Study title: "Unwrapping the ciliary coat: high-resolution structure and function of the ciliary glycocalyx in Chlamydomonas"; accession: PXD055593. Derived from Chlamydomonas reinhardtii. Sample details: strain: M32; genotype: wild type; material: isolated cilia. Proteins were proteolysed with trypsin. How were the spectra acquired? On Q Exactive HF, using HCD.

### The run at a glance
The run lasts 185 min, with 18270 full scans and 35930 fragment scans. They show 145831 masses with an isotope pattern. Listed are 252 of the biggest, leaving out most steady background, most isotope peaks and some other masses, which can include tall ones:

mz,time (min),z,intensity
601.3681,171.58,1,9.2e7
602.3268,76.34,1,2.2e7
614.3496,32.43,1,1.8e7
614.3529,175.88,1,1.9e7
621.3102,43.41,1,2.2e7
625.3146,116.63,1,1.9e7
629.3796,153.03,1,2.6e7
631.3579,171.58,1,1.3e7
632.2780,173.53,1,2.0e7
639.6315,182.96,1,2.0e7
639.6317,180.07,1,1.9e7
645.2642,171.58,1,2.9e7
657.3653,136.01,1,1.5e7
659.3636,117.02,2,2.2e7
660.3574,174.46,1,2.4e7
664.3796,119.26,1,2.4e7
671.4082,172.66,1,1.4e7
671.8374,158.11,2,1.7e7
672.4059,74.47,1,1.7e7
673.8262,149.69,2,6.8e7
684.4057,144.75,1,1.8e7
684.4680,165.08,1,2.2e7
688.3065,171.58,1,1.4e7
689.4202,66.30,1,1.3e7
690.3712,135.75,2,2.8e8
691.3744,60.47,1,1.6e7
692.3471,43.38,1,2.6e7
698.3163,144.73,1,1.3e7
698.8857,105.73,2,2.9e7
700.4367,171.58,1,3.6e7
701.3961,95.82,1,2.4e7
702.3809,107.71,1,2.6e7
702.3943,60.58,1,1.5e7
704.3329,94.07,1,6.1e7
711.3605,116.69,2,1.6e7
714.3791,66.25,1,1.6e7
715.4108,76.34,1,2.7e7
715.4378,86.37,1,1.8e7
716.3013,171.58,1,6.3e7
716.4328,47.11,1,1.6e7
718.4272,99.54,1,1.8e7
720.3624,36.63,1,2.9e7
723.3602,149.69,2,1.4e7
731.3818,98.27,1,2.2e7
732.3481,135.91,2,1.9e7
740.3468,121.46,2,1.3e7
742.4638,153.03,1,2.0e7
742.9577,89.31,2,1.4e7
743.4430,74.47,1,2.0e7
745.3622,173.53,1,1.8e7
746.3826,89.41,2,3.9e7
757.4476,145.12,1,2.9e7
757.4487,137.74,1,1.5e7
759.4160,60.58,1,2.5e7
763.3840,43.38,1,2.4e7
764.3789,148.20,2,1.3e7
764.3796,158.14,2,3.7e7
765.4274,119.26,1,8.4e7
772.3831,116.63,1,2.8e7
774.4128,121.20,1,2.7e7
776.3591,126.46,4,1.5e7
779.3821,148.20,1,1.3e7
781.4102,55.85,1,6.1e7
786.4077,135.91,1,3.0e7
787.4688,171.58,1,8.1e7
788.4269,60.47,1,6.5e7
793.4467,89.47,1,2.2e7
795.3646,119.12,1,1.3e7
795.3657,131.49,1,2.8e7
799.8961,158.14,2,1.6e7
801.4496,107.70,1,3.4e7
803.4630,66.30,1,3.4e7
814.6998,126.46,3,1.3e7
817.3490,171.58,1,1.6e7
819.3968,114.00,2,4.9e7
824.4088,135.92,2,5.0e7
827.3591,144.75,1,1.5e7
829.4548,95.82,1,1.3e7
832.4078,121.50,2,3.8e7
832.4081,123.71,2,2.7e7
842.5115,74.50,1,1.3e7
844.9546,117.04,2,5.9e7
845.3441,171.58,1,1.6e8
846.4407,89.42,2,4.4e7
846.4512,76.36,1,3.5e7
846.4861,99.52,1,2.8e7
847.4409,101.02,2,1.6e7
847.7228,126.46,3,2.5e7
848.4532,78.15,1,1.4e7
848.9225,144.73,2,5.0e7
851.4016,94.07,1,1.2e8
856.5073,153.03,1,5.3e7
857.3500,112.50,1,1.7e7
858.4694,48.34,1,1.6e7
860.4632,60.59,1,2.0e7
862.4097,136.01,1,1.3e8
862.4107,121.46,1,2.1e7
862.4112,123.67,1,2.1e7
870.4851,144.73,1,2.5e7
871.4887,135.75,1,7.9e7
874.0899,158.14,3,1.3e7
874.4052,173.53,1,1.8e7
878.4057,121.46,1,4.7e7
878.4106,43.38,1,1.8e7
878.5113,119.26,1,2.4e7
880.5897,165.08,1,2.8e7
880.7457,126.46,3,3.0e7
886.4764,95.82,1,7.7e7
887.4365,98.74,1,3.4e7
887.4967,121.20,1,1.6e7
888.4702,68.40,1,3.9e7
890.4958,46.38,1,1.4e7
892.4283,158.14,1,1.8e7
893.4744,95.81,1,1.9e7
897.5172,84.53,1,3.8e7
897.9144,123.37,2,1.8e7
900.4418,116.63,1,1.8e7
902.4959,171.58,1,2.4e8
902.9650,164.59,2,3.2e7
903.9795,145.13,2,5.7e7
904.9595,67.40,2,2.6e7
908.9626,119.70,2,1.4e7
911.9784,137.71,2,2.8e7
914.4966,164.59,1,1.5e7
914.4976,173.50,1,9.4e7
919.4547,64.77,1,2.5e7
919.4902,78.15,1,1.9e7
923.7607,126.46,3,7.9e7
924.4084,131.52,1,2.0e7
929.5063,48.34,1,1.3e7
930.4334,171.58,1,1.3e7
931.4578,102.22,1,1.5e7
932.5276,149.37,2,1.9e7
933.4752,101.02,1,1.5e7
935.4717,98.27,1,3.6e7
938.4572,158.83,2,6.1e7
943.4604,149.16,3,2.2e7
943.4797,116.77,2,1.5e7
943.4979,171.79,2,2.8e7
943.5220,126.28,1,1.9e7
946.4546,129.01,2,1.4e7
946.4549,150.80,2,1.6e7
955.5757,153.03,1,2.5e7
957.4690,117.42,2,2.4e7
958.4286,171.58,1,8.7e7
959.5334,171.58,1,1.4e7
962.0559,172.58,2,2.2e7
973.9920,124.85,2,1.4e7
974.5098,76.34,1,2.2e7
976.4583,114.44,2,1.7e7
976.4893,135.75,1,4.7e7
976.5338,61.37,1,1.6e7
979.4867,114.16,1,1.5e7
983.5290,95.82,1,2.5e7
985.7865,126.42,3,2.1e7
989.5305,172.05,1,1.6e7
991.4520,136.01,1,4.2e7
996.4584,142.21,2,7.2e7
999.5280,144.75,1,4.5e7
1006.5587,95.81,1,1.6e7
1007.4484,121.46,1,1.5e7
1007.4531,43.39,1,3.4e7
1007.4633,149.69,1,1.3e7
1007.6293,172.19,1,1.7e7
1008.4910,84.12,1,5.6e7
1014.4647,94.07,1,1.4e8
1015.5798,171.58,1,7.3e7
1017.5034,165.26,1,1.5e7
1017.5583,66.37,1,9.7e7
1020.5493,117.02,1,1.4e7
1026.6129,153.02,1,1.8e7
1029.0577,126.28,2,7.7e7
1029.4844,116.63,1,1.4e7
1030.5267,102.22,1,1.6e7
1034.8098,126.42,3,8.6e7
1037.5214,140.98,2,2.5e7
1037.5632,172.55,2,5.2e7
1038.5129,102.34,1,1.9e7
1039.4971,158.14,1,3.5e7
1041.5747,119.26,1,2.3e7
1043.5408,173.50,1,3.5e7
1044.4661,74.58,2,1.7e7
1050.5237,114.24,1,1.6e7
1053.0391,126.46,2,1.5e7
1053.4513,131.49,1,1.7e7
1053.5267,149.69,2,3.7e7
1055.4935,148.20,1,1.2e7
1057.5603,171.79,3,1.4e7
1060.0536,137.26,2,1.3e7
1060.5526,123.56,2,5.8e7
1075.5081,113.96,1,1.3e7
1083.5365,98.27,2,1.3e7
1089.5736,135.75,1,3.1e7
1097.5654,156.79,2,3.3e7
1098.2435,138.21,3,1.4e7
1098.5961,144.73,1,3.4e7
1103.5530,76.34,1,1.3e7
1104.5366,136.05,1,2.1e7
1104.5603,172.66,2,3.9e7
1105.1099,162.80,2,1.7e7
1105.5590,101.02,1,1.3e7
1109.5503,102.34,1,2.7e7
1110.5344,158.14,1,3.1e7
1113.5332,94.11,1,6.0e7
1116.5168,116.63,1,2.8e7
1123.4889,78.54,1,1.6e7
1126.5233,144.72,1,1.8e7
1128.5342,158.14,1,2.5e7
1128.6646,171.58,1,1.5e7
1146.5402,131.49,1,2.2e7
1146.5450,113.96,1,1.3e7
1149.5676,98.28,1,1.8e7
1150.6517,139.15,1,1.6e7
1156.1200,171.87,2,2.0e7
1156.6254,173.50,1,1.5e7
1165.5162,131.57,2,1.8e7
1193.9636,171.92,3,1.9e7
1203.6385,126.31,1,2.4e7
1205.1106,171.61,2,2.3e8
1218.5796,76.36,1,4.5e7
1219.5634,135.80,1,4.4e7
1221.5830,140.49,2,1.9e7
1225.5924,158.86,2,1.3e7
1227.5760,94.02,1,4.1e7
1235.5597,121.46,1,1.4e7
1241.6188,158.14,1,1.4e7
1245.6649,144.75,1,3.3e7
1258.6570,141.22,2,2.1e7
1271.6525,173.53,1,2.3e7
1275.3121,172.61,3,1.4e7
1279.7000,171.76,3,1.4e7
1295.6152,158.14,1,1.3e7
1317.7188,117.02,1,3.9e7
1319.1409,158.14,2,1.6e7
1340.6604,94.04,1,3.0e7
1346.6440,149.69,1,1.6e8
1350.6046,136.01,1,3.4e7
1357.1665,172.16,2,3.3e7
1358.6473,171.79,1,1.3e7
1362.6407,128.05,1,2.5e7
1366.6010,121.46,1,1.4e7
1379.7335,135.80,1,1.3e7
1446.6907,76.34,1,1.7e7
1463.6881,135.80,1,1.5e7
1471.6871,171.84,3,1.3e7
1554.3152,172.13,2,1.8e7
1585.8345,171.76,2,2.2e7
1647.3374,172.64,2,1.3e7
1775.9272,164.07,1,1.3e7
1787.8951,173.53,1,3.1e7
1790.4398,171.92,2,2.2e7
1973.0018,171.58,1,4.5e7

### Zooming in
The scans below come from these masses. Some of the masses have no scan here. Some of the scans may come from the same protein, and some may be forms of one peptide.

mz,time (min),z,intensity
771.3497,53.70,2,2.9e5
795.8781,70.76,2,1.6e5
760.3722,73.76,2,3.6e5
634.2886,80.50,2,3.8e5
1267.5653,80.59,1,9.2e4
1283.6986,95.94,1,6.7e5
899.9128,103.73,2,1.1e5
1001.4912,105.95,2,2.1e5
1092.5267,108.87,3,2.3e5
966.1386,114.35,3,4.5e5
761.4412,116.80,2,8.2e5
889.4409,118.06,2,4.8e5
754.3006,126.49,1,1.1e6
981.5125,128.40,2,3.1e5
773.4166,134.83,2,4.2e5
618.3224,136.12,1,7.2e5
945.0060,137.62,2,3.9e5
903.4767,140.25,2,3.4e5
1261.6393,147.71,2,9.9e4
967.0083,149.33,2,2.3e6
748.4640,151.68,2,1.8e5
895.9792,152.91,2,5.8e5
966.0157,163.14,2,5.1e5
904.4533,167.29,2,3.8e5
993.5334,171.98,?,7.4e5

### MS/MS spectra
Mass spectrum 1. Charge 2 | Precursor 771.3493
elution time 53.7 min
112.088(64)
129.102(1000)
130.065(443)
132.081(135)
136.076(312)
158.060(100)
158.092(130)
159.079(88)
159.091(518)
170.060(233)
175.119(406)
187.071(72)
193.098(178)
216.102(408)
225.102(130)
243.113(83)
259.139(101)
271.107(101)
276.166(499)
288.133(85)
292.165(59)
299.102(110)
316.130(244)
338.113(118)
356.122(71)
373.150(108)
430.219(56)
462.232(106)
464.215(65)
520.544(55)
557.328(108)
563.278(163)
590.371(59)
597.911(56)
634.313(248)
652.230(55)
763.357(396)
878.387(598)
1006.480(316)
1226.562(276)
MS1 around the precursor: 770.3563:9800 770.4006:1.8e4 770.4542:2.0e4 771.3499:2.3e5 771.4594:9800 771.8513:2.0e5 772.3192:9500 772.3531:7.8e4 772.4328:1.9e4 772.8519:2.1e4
Assignments: 175.119 y1, 276.166 y2, 462.232 y4, 563.278 y5, 634.313 y6, 763.357 y7, 878.387 y8, 1006.480 y9, 1226.562 y11, 316.130 b2, 373.150 b3, 158.092 y1-NH3, 259.139 y2-NH3, 288.133 a2, 187.071 EG internal, 292.165 YK internal, 464.215 GYKD internal, 112.088 R-NH3 immonium, 136.076 Y immonium, 159.091 W immonium
Call: WEGYKDEATGETR, 99%
Protein: Pyruvate kinase (CHLRE_05g234700v5, A0A2K3DST4)

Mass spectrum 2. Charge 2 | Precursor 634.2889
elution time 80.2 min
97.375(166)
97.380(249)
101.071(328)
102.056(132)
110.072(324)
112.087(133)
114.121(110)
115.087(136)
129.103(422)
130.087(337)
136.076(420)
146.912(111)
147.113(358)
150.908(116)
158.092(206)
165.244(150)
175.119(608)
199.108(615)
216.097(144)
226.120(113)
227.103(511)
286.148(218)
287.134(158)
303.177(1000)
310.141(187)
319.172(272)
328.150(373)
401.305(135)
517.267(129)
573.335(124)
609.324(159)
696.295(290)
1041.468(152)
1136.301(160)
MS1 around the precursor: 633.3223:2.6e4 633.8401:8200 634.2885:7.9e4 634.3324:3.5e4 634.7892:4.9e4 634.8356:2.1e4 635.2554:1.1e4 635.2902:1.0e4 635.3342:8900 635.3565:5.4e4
Assignments: 175.119 y1, 303.177 y2, 696.295 y5, 1041.468 y8, 227.103 b2, 328.150 b3, 158.092 y1-NH3, 286.148 y2-NH3, 310.141 b3-H2O, 199.108 a2, 101.071 Q immonium, 102.056 E immonium, 112.087 R-NH3 immonium, 136.076 Y immonium
Call: PETMIYDDQR, 99%
Protein: Pyruvate kinase (CHLRE_05g234700v5, A0A2K3DST4)

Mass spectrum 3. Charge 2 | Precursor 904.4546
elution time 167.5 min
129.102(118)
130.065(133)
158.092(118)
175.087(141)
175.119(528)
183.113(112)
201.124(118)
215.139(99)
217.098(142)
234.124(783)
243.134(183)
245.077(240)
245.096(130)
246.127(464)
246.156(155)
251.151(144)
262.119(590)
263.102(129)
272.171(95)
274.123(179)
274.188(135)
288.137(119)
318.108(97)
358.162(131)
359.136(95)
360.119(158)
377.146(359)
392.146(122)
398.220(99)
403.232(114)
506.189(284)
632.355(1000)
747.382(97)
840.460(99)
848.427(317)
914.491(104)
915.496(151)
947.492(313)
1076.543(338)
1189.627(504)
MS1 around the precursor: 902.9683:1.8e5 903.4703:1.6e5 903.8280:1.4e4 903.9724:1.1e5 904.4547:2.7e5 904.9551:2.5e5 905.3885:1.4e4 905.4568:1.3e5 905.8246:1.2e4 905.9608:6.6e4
Assignments: 175.119 y1, 246.156 y2, 632.355 y6, 747.382 y7, 848.427 y8, 947.492 y9, 1076.543 y10, 1189.627 y11, 262.119 b2, 377.146 b3, 506.189 b4, 158.092 y1-NH3, 245.096 b2-NH3, 359.136 b3-H2O, 360.119 b3-NH3, 234.124 a2, 183.113 VT-H2O internal, 201.124 VT internal, 215.139 EI-CO internal, 243.134 EI internal, 245.077 DE internal, 263.102 FD internal, 288.137 GVM internal, 358.162 DEI internal, 392.146 FDE internal
Call: NFDEILEVTDGVMVAR, 99%
Protein: Pyruvate kinase (CHLRE_05g234700v5, A0A2K3DST4)

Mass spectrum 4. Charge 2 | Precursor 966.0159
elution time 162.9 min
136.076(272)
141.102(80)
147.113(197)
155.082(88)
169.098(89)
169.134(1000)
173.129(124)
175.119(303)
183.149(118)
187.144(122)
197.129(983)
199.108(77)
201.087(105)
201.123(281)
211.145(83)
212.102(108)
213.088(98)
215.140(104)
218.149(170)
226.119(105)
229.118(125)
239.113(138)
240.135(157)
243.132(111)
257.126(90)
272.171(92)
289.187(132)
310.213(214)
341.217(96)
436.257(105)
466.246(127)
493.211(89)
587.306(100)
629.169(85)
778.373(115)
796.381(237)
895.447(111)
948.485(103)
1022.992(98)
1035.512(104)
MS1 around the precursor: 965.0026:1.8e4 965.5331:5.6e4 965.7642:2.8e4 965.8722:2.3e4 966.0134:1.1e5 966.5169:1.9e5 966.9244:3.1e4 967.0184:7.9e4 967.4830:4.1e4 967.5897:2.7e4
Assignments: 147.113 y1, 218.149 y2, 289.187 y3, 436.257 y4, 1035.512 y9, 197.129 b2, 310.213 b3, 201.123 y2-NH3, 169.134 a2, 187.144 LT-CO internal, 215.140 LT internal, 229.118 DI internal, 257.126 QQ internal
Call: PVLTEKDIDDLQQFAAK, 90%
Protein: Pyruvate kinase (CHLRE_05g234700v5, A0A2K3DST4)

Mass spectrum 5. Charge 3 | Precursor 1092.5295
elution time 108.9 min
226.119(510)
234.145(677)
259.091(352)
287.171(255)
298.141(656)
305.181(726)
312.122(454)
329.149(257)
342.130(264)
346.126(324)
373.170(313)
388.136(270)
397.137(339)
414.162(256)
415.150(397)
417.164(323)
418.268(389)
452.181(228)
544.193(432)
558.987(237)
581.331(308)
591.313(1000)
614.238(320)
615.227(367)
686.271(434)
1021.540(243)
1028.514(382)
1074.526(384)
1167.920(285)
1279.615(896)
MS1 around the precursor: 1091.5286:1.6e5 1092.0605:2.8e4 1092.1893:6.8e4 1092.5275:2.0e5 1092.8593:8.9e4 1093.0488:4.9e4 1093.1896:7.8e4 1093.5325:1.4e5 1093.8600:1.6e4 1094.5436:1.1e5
Assignments: 234.145 y2, 305.181 y3, 418.268 y4, 581.331 y5, 1279.615 y12, 287.171 y3-H2O, 414.162 b4-H2O, 415.150 b4-NH3, 544.193 b5-NH3, 614.238 b6-H2O, 615.227 b6-NH3, 686.271 b7-NH3, 259.091 EE internal, 342.130 PDE internal, 346.126 SEE internal, 373.170 ATAE internal, 417.164 SEEA internal
Call: QSSEEAAVATAEDGSGVAVVHPDEGTQAYLASK via the M+1 peak, 60%
Protein: Uncharacterized protein (CHLRE_10g443750v5, A8II16), if the peptide is right

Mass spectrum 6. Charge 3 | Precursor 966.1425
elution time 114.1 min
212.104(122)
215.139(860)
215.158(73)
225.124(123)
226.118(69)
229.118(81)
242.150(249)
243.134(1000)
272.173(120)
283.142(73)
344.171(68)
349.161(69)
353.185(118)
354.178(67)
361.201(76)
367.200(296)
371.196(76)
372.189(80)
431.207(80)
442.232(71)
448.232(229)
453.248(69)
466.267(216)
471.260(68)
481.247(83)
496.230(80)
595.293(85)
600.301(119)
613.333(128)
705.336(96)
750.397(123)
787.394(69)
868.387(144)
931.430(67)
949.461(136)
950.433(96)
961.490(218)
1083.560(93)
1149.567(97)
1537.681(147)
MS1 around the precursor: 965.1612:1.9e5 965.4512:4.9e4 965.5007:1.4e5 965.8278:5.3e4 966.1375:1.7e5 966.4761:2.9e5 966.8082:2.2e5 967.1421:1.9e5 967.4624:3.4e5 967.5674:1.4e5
Assignments: 367.200 y3, 466.267 y4, 613.333 y5, 750.397 y6, 961.490 y8, 481.247 y8++, 1149.567 y10, 1537.681 y14, 243.134 b2, 1083.560 b10, 225.124 b2-H2O, 215.139 a2, 212.104 PN internal, 229.118 VE internal, 242.150 LQ internal, 349.161 PNH internal, 372.189 AGDK internal, 442.232 ELQA internal, 496.230 PNHF internal
Call: IELQAGDKVELYGTDDTSPNHFVGYK, 90%
Protein: Pyruvate kinase (CHLRE_05g234700v5, A0A2K3DST4)

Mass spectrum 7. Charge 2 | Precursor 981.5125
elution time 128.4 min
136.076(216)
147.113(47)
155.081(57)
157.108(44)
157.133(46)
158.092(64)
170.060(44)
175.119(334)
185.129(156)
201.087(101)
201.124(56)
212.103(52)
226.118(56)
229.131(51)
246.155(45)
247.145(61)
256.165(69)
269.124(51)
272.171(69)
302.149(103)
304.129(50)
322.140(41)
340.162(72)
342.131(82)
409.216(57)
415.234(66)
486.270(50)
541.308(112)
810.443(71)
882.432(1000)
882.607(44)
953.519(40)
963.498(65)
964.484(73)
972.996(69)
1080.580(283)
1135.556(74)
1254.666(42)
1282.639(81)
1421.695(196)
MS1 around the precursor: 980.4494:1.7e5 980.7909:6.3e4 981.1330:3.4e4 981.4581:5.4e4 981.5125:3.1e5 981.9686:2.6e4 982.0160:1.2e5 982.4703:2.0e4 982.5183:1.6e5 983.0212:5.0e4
Assignments: 175.119 y1, 246.155 y2, 409.216 y3, 1080.580 y10, 1421.695 y13, 185.129 b2, 256.165 b3, 541.308 b5, 882.432 b8, 1135.556 b11, 1282.639 b12, 157.108 y1-H2O, 158.092 y1-NH3, 229.131 y2-NH3, 963.498 b9-H2O, 964.484 b9-NH3, 157.133 a2, 972.996 parent-NH3++, 155.081 PG internal, 201.087 AE internal, 302.149 PGF internal, 304.129 ASY-H2O internal, 322.140 ASY internal, 342.131 PED internal, 415.234 PGFI internal, 486.270 PGFIA internal, 136.076 Y immonium
Call: LAAERPEDVPGFIASYAR, 99%
Protein: Uncharacterized protein (CHLRE_10g443750v5, A8II16)

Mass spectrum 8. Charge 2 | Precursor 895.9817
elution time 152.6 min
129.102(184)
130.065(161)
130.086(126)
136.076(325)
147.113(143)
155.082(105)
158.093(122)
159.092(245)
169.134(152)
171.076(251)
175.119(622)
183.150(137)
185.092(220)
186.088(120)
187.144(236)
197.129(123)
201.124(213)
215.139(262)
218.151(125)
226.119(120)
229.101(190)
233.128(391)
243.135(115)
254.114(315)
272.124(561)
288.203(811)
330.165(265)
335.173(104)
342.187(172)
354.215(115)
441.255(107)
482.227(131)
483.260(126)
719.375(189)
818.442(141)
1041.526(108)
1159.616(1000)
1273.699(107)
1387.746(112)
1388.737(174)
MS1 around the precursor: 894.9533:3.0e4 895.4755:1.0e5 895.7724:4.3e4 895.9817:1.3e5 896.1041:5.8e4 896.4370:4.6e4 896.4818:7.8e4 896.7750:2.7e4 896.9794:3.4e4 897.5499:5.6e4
Assignments: 175.119 y1, 719.375 y7, 818.442 y8, 1159.616 y11, 1387.746 y13, 158.093 y1-NH3, 354.215 y3-NH3, 441.255 y4-NH3, 171.076 b2-H2O, 272.124 b3-H2O, 330.165 TID internal, 342.187 LPM internal
Call: STTIDLPMLVSSSSPVR via the M+1 peak, 90%
Protein: Pyruvate kinase (CHLRE_05g234700v5, A0A2K3DST4)

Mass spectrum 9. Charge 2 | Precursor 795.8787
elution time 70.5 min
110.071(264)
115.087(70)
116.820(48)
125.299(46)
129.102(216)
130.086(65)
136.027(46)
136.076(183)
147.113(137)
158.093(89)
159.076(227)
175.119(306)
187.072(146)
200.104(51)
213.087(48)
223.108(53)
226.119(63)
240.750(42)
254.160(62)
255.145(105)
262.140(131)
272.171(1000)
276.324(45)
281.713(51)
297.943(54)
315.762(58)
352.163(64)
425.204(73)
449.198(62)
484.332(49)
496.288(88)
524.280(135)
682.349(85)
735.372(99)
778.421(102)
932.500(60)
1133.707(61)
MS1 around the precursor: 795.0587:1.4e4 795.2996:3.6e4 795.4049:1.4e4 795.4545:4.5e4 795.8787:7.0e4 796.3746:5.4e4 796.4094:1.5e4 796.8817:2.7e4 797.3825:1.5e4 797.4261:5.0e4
Assignments: 147.113 y1, 262.140 y2, 425.204 y3, 682.349 y6, 932.500 y8, 187.072 b2, 129.102 y1-H2O, 130.086 y1-NH3, 159.076 a2, 110.071 H immonium, 136.076 Y immonium
Call: DAANGETHIGLSYDK, 90%
Protein: Pyruvate kinase (CHLRE_05g234700v5, A0A2K3DST4)

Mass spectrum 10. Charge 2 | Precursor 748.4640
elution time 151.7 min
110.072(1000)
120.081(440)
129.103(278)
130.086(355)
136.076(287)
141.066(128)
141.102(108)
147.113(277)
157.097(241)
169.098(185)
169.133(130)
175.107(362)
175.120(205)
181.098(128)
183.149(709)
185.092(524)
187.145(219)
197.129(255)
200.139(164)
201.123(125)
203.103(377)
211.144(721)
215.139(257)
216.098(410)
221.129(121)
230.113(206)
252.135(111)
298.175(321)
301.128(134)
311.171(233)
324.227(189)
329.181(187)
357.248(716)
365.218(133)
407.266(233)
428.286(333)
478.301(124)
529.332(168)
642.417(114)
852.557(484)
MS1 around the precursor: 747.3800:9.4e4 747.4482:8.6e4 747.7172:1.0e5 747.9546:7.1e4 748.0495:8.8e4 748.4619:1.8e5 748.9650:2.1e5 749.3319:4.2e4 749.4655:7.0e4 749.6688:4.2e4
Assignments: 147.113 y1, 357.248 y3, 428.286 y4, 529.332 y5, 642.417 y6, 852.557 y8, 203.103 b2, 129.103 y1-H2O, 130.086 y1-NH3, 185.092 b2-H2O, 298.175 b3-H2O, 175.107 a2, 311.171 LTN-H2O internal, 324.227 LPL internal, 329.181 LTN internal
Call: TTLTNLPLITAPIK, 99%
Protein: Pyruvate kinase (CHLRE_05g234700v5, A0A2K3DST4)

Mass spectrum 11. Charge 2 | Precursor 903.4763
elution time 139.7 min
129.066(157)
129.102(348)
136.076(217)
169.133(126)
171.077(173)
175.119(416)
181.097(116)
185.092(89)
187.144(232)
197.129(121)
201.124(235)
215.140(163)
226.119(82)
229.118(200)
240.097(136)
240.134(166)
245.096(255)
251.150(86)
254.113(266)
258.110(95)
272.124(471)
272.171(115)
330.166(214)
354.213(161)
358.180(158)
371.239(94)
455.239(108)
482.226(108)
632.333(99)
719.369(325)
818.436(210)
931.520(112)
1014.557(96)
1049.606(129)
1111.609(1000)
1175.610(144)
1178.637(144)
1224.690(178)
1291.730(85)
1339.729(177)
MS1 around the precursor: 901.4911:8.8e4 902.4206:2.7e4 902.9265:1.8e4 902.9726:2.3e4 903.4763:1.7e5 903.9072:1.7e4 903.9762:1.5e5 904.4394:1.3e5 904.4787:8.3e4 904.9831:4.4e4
Assignments: 175.119 y1, 371.239 y3, 632.333 y6, 719.369 y7, 818.436 y8, 931.520 y9, 1175.610 y11, 354.213 y3-NH3, 1014.557 y10-CH4SO, 1111.609 y11-CH4SO, 1224.690 y12-CH4SO, 1339.729 y13-CH4SO, 171.077 b2-H2O, 272.124 b3-H2O, 330.166 TID internal, 358.180 LPM[Oxidation] internal
Call: STTIDLPM[Oxidation]LVSSSSPVR, 90%
Protein: Pyruvate kinase (CHLRE_05g234700v5, A0A2K3DST4)

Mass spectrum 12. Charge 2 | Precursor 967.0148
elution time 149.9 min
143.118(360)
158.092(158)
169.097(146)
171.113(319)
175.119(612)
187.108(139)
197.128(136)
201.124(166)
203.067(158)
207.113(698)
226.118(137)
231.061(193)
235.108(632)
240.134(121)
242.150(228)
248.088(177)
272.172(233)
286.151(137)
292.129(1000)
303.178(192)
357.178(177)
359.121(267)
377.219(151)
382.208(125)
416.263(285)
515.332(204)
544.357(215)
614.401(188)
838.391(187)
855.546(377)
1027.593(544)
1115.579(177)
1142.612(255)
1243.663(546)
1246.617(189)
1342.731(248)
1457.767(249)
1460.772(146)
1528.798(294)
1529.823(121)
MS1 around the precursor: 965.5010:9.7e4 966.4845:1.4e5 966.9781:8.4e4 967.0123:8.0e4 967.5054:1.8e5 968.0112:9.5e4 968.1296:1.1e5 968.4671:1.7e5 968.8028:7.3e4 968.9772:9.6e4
Assignments: 175.119 y1, 303.178 y2, 416.263 y3, 515.332 y4, 614.401 y5, 855.546 y7, 1027.593 y9, 1142.612 y10, 1243.663 y11, 1342.731 y12, 1457.767 y13, 1528.798 y14, 235.108 b2, 292.129 b3, 158.092 y1-NH3, 286.151 y2-NH3, 207.113 a2, 143.118 GL-CO internal, 171.113 GL internal, 201.124 VT internal, 242.150 QI internal, 357.178 DQI internal
Call: SFGLADVTDGDQIVVLQR, 99%
Protein: Pyruvate kinase (CHLRE_05g234700v5, A0A2K3DST4)

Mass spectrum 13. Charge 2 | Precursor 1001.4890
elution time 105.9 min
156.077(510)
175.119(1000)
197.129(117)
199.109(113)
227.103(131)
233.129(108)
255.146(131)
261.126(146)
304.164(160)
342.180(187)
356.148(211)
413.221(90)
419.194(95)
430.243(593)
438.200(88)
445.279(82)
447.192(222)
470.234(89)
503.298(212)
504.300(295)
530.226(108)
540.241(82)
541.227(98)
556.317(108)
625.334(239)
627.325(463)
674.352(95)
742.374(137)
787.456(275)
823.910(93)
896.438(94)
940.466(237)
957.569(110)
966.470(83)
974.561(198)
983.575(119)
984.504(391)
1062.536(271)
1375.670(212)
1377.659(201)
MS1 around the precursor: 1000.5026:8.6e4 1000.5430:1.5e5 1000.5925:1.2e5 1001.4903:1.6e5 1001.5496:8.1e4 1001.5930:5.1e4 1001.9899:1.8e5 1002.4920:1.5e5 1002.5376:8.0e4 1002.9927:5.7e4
Assignments: 175.119 y1, 304.164 y2, 627.325 y5, 940.466 y8, 1377.659 y12, 823.910 y14++, 227.103 b2, 356.148 b3, 625.334 b5, 1062.536 b9, 1375.670 b12, 199.109 a2, 438.200 PPQD internal
Call: PEEIRPPQDTPDVHSER, 90%
Protein: Pyruvate kinase (CHLRE_05g234700v5, A0A2K3DST4)

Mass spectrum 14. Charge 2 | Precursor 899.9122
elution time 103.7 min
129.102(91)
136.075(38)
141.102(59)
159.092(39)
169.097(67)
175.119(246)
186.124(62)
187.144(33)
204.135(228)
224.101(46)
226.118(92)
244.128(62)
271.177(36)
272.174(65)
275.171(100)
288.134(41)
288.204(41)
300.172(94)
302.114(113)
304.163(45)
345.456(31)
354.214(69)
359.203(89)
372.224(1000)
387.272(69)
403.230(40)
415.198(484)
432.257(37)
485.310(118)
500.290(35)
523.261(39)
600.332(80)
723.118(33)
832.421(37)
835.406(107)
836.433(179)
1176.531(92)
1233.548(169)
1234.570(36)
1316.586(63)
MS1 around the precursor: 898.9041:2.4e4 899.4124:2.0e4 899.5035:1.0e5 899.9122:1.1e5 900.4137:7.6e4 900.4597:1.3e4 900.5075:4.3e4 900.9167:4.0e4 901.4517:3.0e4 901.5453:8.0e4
Assignments: 175.119 y1, 288.204 y2, 387.272 y3, 832.421 y7, 1176.531 y10, 1233.548 y11, 271.177 y2-NH3, 1316.586 y12-CH4SO, 300.172 b3-H2O
Call: LGFTM[Oxidation]GPSC[Carbamidomethyl]NSEDVLR, 90%
Protein: Pyruvate kinase (CHLRE_05g234700v5, A0A2K3DST4)

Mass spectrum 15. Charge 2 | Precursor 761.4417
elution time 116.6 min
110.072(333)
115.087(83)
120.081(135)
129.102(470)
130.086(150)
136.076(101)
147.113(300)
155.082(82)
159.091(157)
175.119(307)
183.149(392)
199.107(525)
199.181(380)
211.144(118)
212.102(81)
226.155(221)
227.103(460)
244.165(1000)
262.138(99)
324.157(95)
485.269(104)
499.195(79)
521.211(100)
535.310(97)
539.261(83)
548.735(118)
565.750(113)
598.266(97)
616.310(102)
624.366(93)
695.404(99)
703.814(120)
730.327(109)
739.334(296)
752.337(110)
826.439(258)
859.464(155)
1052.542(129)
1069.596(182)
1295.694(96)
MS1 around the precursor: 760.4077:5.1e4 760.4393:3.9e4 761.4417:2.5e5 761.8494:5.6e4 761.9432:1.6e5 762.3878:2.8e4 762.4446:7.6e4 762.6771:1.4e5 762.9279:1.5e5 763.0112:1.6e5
Assignments: 147.113 y1, 244.165 y2, 859.464 y8, 1069.596 y10, 535.310 y10++, 1295.694 y12, 129.102 y1-H2O, 130.086 y1-NH3, 226.155 y2-H2O, 199.181 a2, 624.366 PIKDVA internal
Call: LLPEPIKDVAAMPK, 90%
Protein: Pyruvate kinase (CHLRE_05g234700v5, A0A2K3DST4)

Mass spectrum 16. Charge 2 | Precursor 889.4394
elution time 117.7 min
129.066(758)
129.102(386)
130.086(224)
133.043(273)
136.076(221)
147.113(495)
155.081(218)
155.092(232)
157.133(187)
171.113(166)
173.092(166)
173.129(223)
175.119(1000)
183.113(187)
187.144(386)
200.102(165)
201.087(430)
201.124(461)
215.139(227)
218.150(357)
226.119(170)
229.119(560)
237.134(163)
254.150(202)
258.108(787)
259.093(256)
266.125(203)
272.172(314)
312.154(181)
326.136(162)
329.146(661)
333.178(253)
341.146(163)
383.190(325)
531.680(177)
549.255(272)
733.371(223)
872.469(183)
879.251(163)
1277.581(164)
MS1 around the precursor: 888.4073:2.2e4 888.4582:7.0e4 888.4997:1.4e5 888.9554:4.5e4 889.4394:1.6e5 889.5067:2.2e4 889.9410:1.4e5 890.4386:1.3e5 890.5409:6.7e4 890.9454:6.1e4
Assignments: 147.113 y1, 218.150 y2, 333.178 y3, 549.255 y5, 733.371 y7, 129.066 b2, 258.108 b3, 329.146 b4, 129.102 y1-H2O, 130.086 y1-NH3, 201.124 y2-NH3
Call: GAEAVASGAVMTAIDTDAK, 90%
Protein: Pyruvate kinase (CHLRE_05g234700v5, A0A2K3DST4)

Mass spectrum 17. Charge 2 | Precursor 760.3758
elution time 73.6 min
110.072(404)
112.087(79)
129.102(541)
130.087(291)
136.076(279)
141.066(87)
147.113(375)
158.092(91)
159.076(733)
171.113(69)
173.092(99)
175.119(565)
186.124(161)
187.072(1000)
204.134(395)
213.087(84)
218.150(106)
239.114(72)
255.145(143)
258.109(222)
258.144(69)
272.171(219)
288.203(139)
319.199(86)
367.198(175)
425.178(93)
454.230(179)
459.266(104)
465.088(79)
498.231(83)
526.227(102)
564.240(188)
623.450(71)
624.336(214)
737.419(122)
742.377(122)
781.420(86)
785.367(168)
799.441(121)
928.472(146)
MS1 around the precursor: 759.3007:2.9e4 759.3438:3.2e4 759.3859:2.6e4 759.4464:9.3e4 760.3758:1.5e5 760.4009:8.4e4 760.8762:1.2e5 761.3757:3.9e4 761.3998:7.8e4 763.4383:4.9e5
Assignments: 147.113 y1, 204.134 y2, 367.198 y3, 454.230 y4, 624.336 y6, 737.419 y7, 187.072 b2, 258.109 b3, 129.102 y1-H2O, 130.087 y1-NH3, 186.124 y2-H2O, 159.076 a2, 171.113 IG internal, 173.092 AT internal, 239.114 TH internal, 258.144 GLS internal, 425.178 GETH internal, 110.072 H immonium, 136.076 Y immonium
Call: DAATGETHIGLSYGK, 99%
Protein: Pyruvate kinase (CHLRE_05g234700v5, A0A2K3DST4)

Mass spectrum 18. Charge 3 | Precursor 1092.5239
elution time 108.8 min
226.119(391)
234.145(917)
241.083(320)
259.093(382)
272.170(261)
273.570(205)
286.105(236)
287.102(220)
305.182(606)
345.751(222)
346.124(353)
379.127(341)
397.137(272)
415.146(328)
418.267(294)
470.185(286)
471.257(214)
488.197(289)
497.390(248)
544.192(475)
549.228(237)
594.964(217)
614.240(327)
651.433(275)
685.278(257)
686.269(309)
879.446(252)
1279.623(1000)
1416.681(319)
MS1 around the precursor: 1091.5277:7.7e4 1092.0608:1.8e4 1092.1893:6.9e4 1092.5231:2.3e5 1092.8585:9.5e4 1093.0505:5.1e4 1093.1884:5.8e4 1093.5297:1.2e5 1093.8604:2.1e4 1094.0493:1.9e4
Assignments: 234.145 y2, 305.182 y3, 418.267 y4, 1279.623 y12, 1416.681 y13, 286.105 b3-NH3, 415.146 b4-NH3, 544.192 b5-NH3, 614.240 b6-H2O, 685.278 b7-H2O, 686.269 b7-NH3, 241.083 EE-H2O internal, 259.093 EE internal, 346.124 SEE internal
Call: QSSEEAAVATAEDGSGVAVVHPDEGTQAYLASK via the M+1 peak, 60%
Protein: Uncharacterized protein (CHLRE_10g443750v5, A8II16), if the peptide is right

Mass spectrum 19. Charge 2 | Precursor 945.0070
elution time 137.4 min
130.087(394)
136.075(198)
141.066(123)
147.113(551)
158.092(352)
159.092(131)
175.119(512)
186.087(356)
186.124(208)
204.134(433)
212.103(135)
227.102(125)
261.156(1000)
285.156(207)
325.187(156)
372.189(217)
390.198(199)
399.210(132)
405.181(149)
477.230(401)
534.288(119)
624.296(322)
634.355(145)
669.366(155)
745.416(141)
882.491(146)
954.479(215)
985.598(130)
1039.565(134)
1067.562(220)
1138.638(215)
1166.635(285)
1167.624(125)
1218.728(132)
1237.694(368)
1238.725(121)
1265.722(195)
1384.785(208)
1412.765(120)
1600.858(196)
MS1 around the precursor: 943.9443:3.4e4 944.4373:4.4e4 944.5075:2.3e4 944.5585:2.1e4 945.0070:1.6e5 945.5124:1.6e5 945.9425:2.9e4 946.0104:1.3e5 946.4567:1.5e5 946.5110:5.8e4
Assignments: 147.113 y1, 204.134 y2, 261.156 y3, 390.198 y4, 477.230 y5, 624.296 y6, 745.416 y14++, 186.087 b2, 285.156 b3, 669.366 b6, 954.479 b9, 1067.562 b10, 534.288 b10++, 1166.635 b11, 1412.765 b13, 130.087 y1-NH3, 186.124 y2-H2O, 372.189 y4-H2O, 158.092 a2, 1039.565 a10, 1138.638 a11, 1384.785 a13
Call: NAVDIRPGMIVVFSEGGK, 99%
Protein: Pyruvate kinase (CHLRE_05g234700v5, A0A2K3DST4)

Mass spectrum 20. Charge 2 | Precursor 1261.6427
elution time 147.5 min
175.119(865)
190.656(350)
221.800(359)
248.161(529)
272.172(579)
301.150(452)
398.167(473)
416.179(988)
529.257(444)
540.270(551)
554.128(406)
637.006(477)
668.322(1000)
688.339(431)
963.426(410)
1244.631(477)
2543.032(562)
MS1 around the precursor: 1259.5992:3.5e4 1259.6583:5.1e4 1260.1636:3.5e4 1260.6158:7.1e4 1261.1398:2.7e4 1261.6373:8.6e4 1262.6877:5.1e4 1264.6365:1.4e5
Assignments: 248.161 y2, 540.270 y4, 668.322 y6, 301.150 b3, 416.179 b4, 529.257 b5, 398.167 b4-H2O
Call: DGKDIELEAGQSIVVEAVGAEYTK via the M+1 peak, 85%
Protein: Pyruvate kinase (CHLRE_05g234700v5, A0A2K3DST4)

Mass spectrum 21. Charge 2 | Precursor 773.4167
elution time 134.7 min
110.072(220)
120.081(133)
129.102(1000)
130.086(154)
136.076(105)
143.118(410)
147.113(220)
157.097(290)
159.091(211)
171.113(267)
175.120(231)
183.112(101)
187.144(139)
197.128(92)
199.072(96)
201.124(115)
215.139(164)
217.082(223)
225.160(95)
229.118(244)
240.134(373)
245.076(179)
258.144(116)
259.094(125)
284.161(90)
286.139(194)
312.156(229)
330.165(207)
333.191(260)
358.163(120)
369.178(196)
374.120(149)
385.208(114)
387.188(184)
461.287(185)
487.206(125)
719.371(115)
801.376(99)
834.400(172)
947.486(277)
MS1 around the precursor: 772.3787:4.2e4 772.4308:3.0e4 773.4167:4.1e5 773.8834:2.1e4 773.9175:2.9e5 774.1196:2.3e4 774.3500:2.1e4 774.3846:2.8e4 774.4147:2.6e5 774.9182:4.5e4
Assignments: 147.113 y1, 333.191 y2, 461.287 y3, 719.371 y5, 834.400 y6, 947.486 y7, 157.097 b2, 385.208 b4, 130.086 y1-NH3, 129.102 a2, 286.139 GLD internal, 312.156 LDT-H2O internal, 330.165 LDT internal, 358.163 LDE internal, 369.178 EEK-H2O internal, 374.120 DEE internal, 387.188 EEK internal, 487.206 LDEE internal, 159.091 W immonium
Call: VGLDTILDEEKWK, 99%
Protein: Pyruvate kinase (CHLRE_05g234700v5, A0A2K3DST4)

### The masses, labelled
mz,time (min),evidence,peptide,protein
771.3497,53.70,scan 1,WEGYKDEATGETR,Pyruvate kinase (A0A2K3DST4)
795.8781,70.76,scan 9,DAANGETHIGLSYDK,Pyruvate kinase (A0A2K3DST4)
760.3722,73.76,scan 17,DAATGETHIGLSYGK,Pyruvate kinase (A0A2K3DST4)
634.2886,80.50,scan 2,PETMIYDDQR,Pyruvate kinase (A0A2K3DST4)
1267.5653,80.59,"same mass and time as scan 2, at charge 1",PETMIYDDQR,Pyruvate kinase (A0A2K3DST4)
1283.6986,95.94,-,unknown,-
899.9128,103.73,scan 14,LGFTM[Oxidation]GPSC[Carbamidomethyl]NSEDVLR,Pyruvate kinase (A0A2K3DST4)
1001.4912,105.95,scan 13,PEEIRPPQDTPDVHSER,Pyruvate kinase (A0A2K3DST4)
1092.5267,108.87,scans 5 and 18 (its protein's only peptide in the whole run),QSSEEAAVATAEDGSGVAVVHPDEGTQAYLASK via the M+1 peak (uncertain),"Uncharacterized protein (A8II16), if the peptide is right (rests on one peptide)"
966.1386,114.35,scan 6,IELQAGDKVELYGTDDTSPNHFVGYK,Pyruvate kinase (A0A2K3DST4)
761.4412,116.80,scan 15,LLPEPIKDVAAMPK,Pyruvate kinase (A0A2K3DST4)
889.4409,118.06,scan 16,GAEAVASGAVMTAIDTDAK,Pyruvate kinase (A0A2K3DST4)
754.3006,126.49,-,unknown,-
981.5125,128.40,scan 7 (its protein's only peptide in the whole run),LAAERPEDVPGFIASYAR,Uncharacterized protein (A8II16) (rests on one peptide)
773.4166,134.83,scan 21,VGLDTILDEEKWK,Pyruvate kinase (A0A2K3DST4)
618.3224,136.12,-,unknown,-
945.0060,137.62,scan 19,NAVDIRPGMIVVFSEGGK,Pyruvate kinase (A0A2K3DST4)
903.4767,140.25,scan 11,STTIDLPM[Oxidation]LVSSSSPVR,Pyruvate kinase (A0A2K3DST4)
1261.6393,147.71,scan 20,DGKDIELEAGQSIVVEAVGAEYTK via the M+1 peak,Pyruvate kinase (A0A2K3DST4)
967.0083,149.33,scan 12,SFGLADVTDGDQIVVLQR,Pyruvate kinase (A0A2K3DST4)
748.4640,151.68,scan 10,TTLTNLPLITAPIK,Pyruvate kinase (A0A2K3DST4)
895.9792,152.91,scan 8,STTIDLPMLVSSSSPVR via the M+1 peak,Pyruvate kinase (A0A2K3DST4)
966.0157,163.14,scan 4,PVLTEKDIDDLQQFAAK,Pyruvate kinase (A0A2K3DST4)
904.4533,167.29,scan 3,NFDEILEVTDGVMVAR,Pyruvate kinase (A0A2K3DST4)
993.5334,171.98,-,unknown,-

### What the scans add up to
- Scans 1, 2, 3, 4, 6, 8, 9, 10, 11, 12, 13, 14, 15, 16, 17, 19, 20 and 21: 17 peptides of Pyruvate kinase (CHLRE_05g234700v5, A0A2K3DST4). These scans cover residues 124-140, 235-258, 264-278, 335-351, 702-715, 830-842, 1097-1115, 1184-1201, 1206-1215, 1249-1261, 1371-1385, 1504-1519, 1644-1661, 1698-1711, 1794-1810, 1814-1829 and 1897-1922 of its 2306 residues.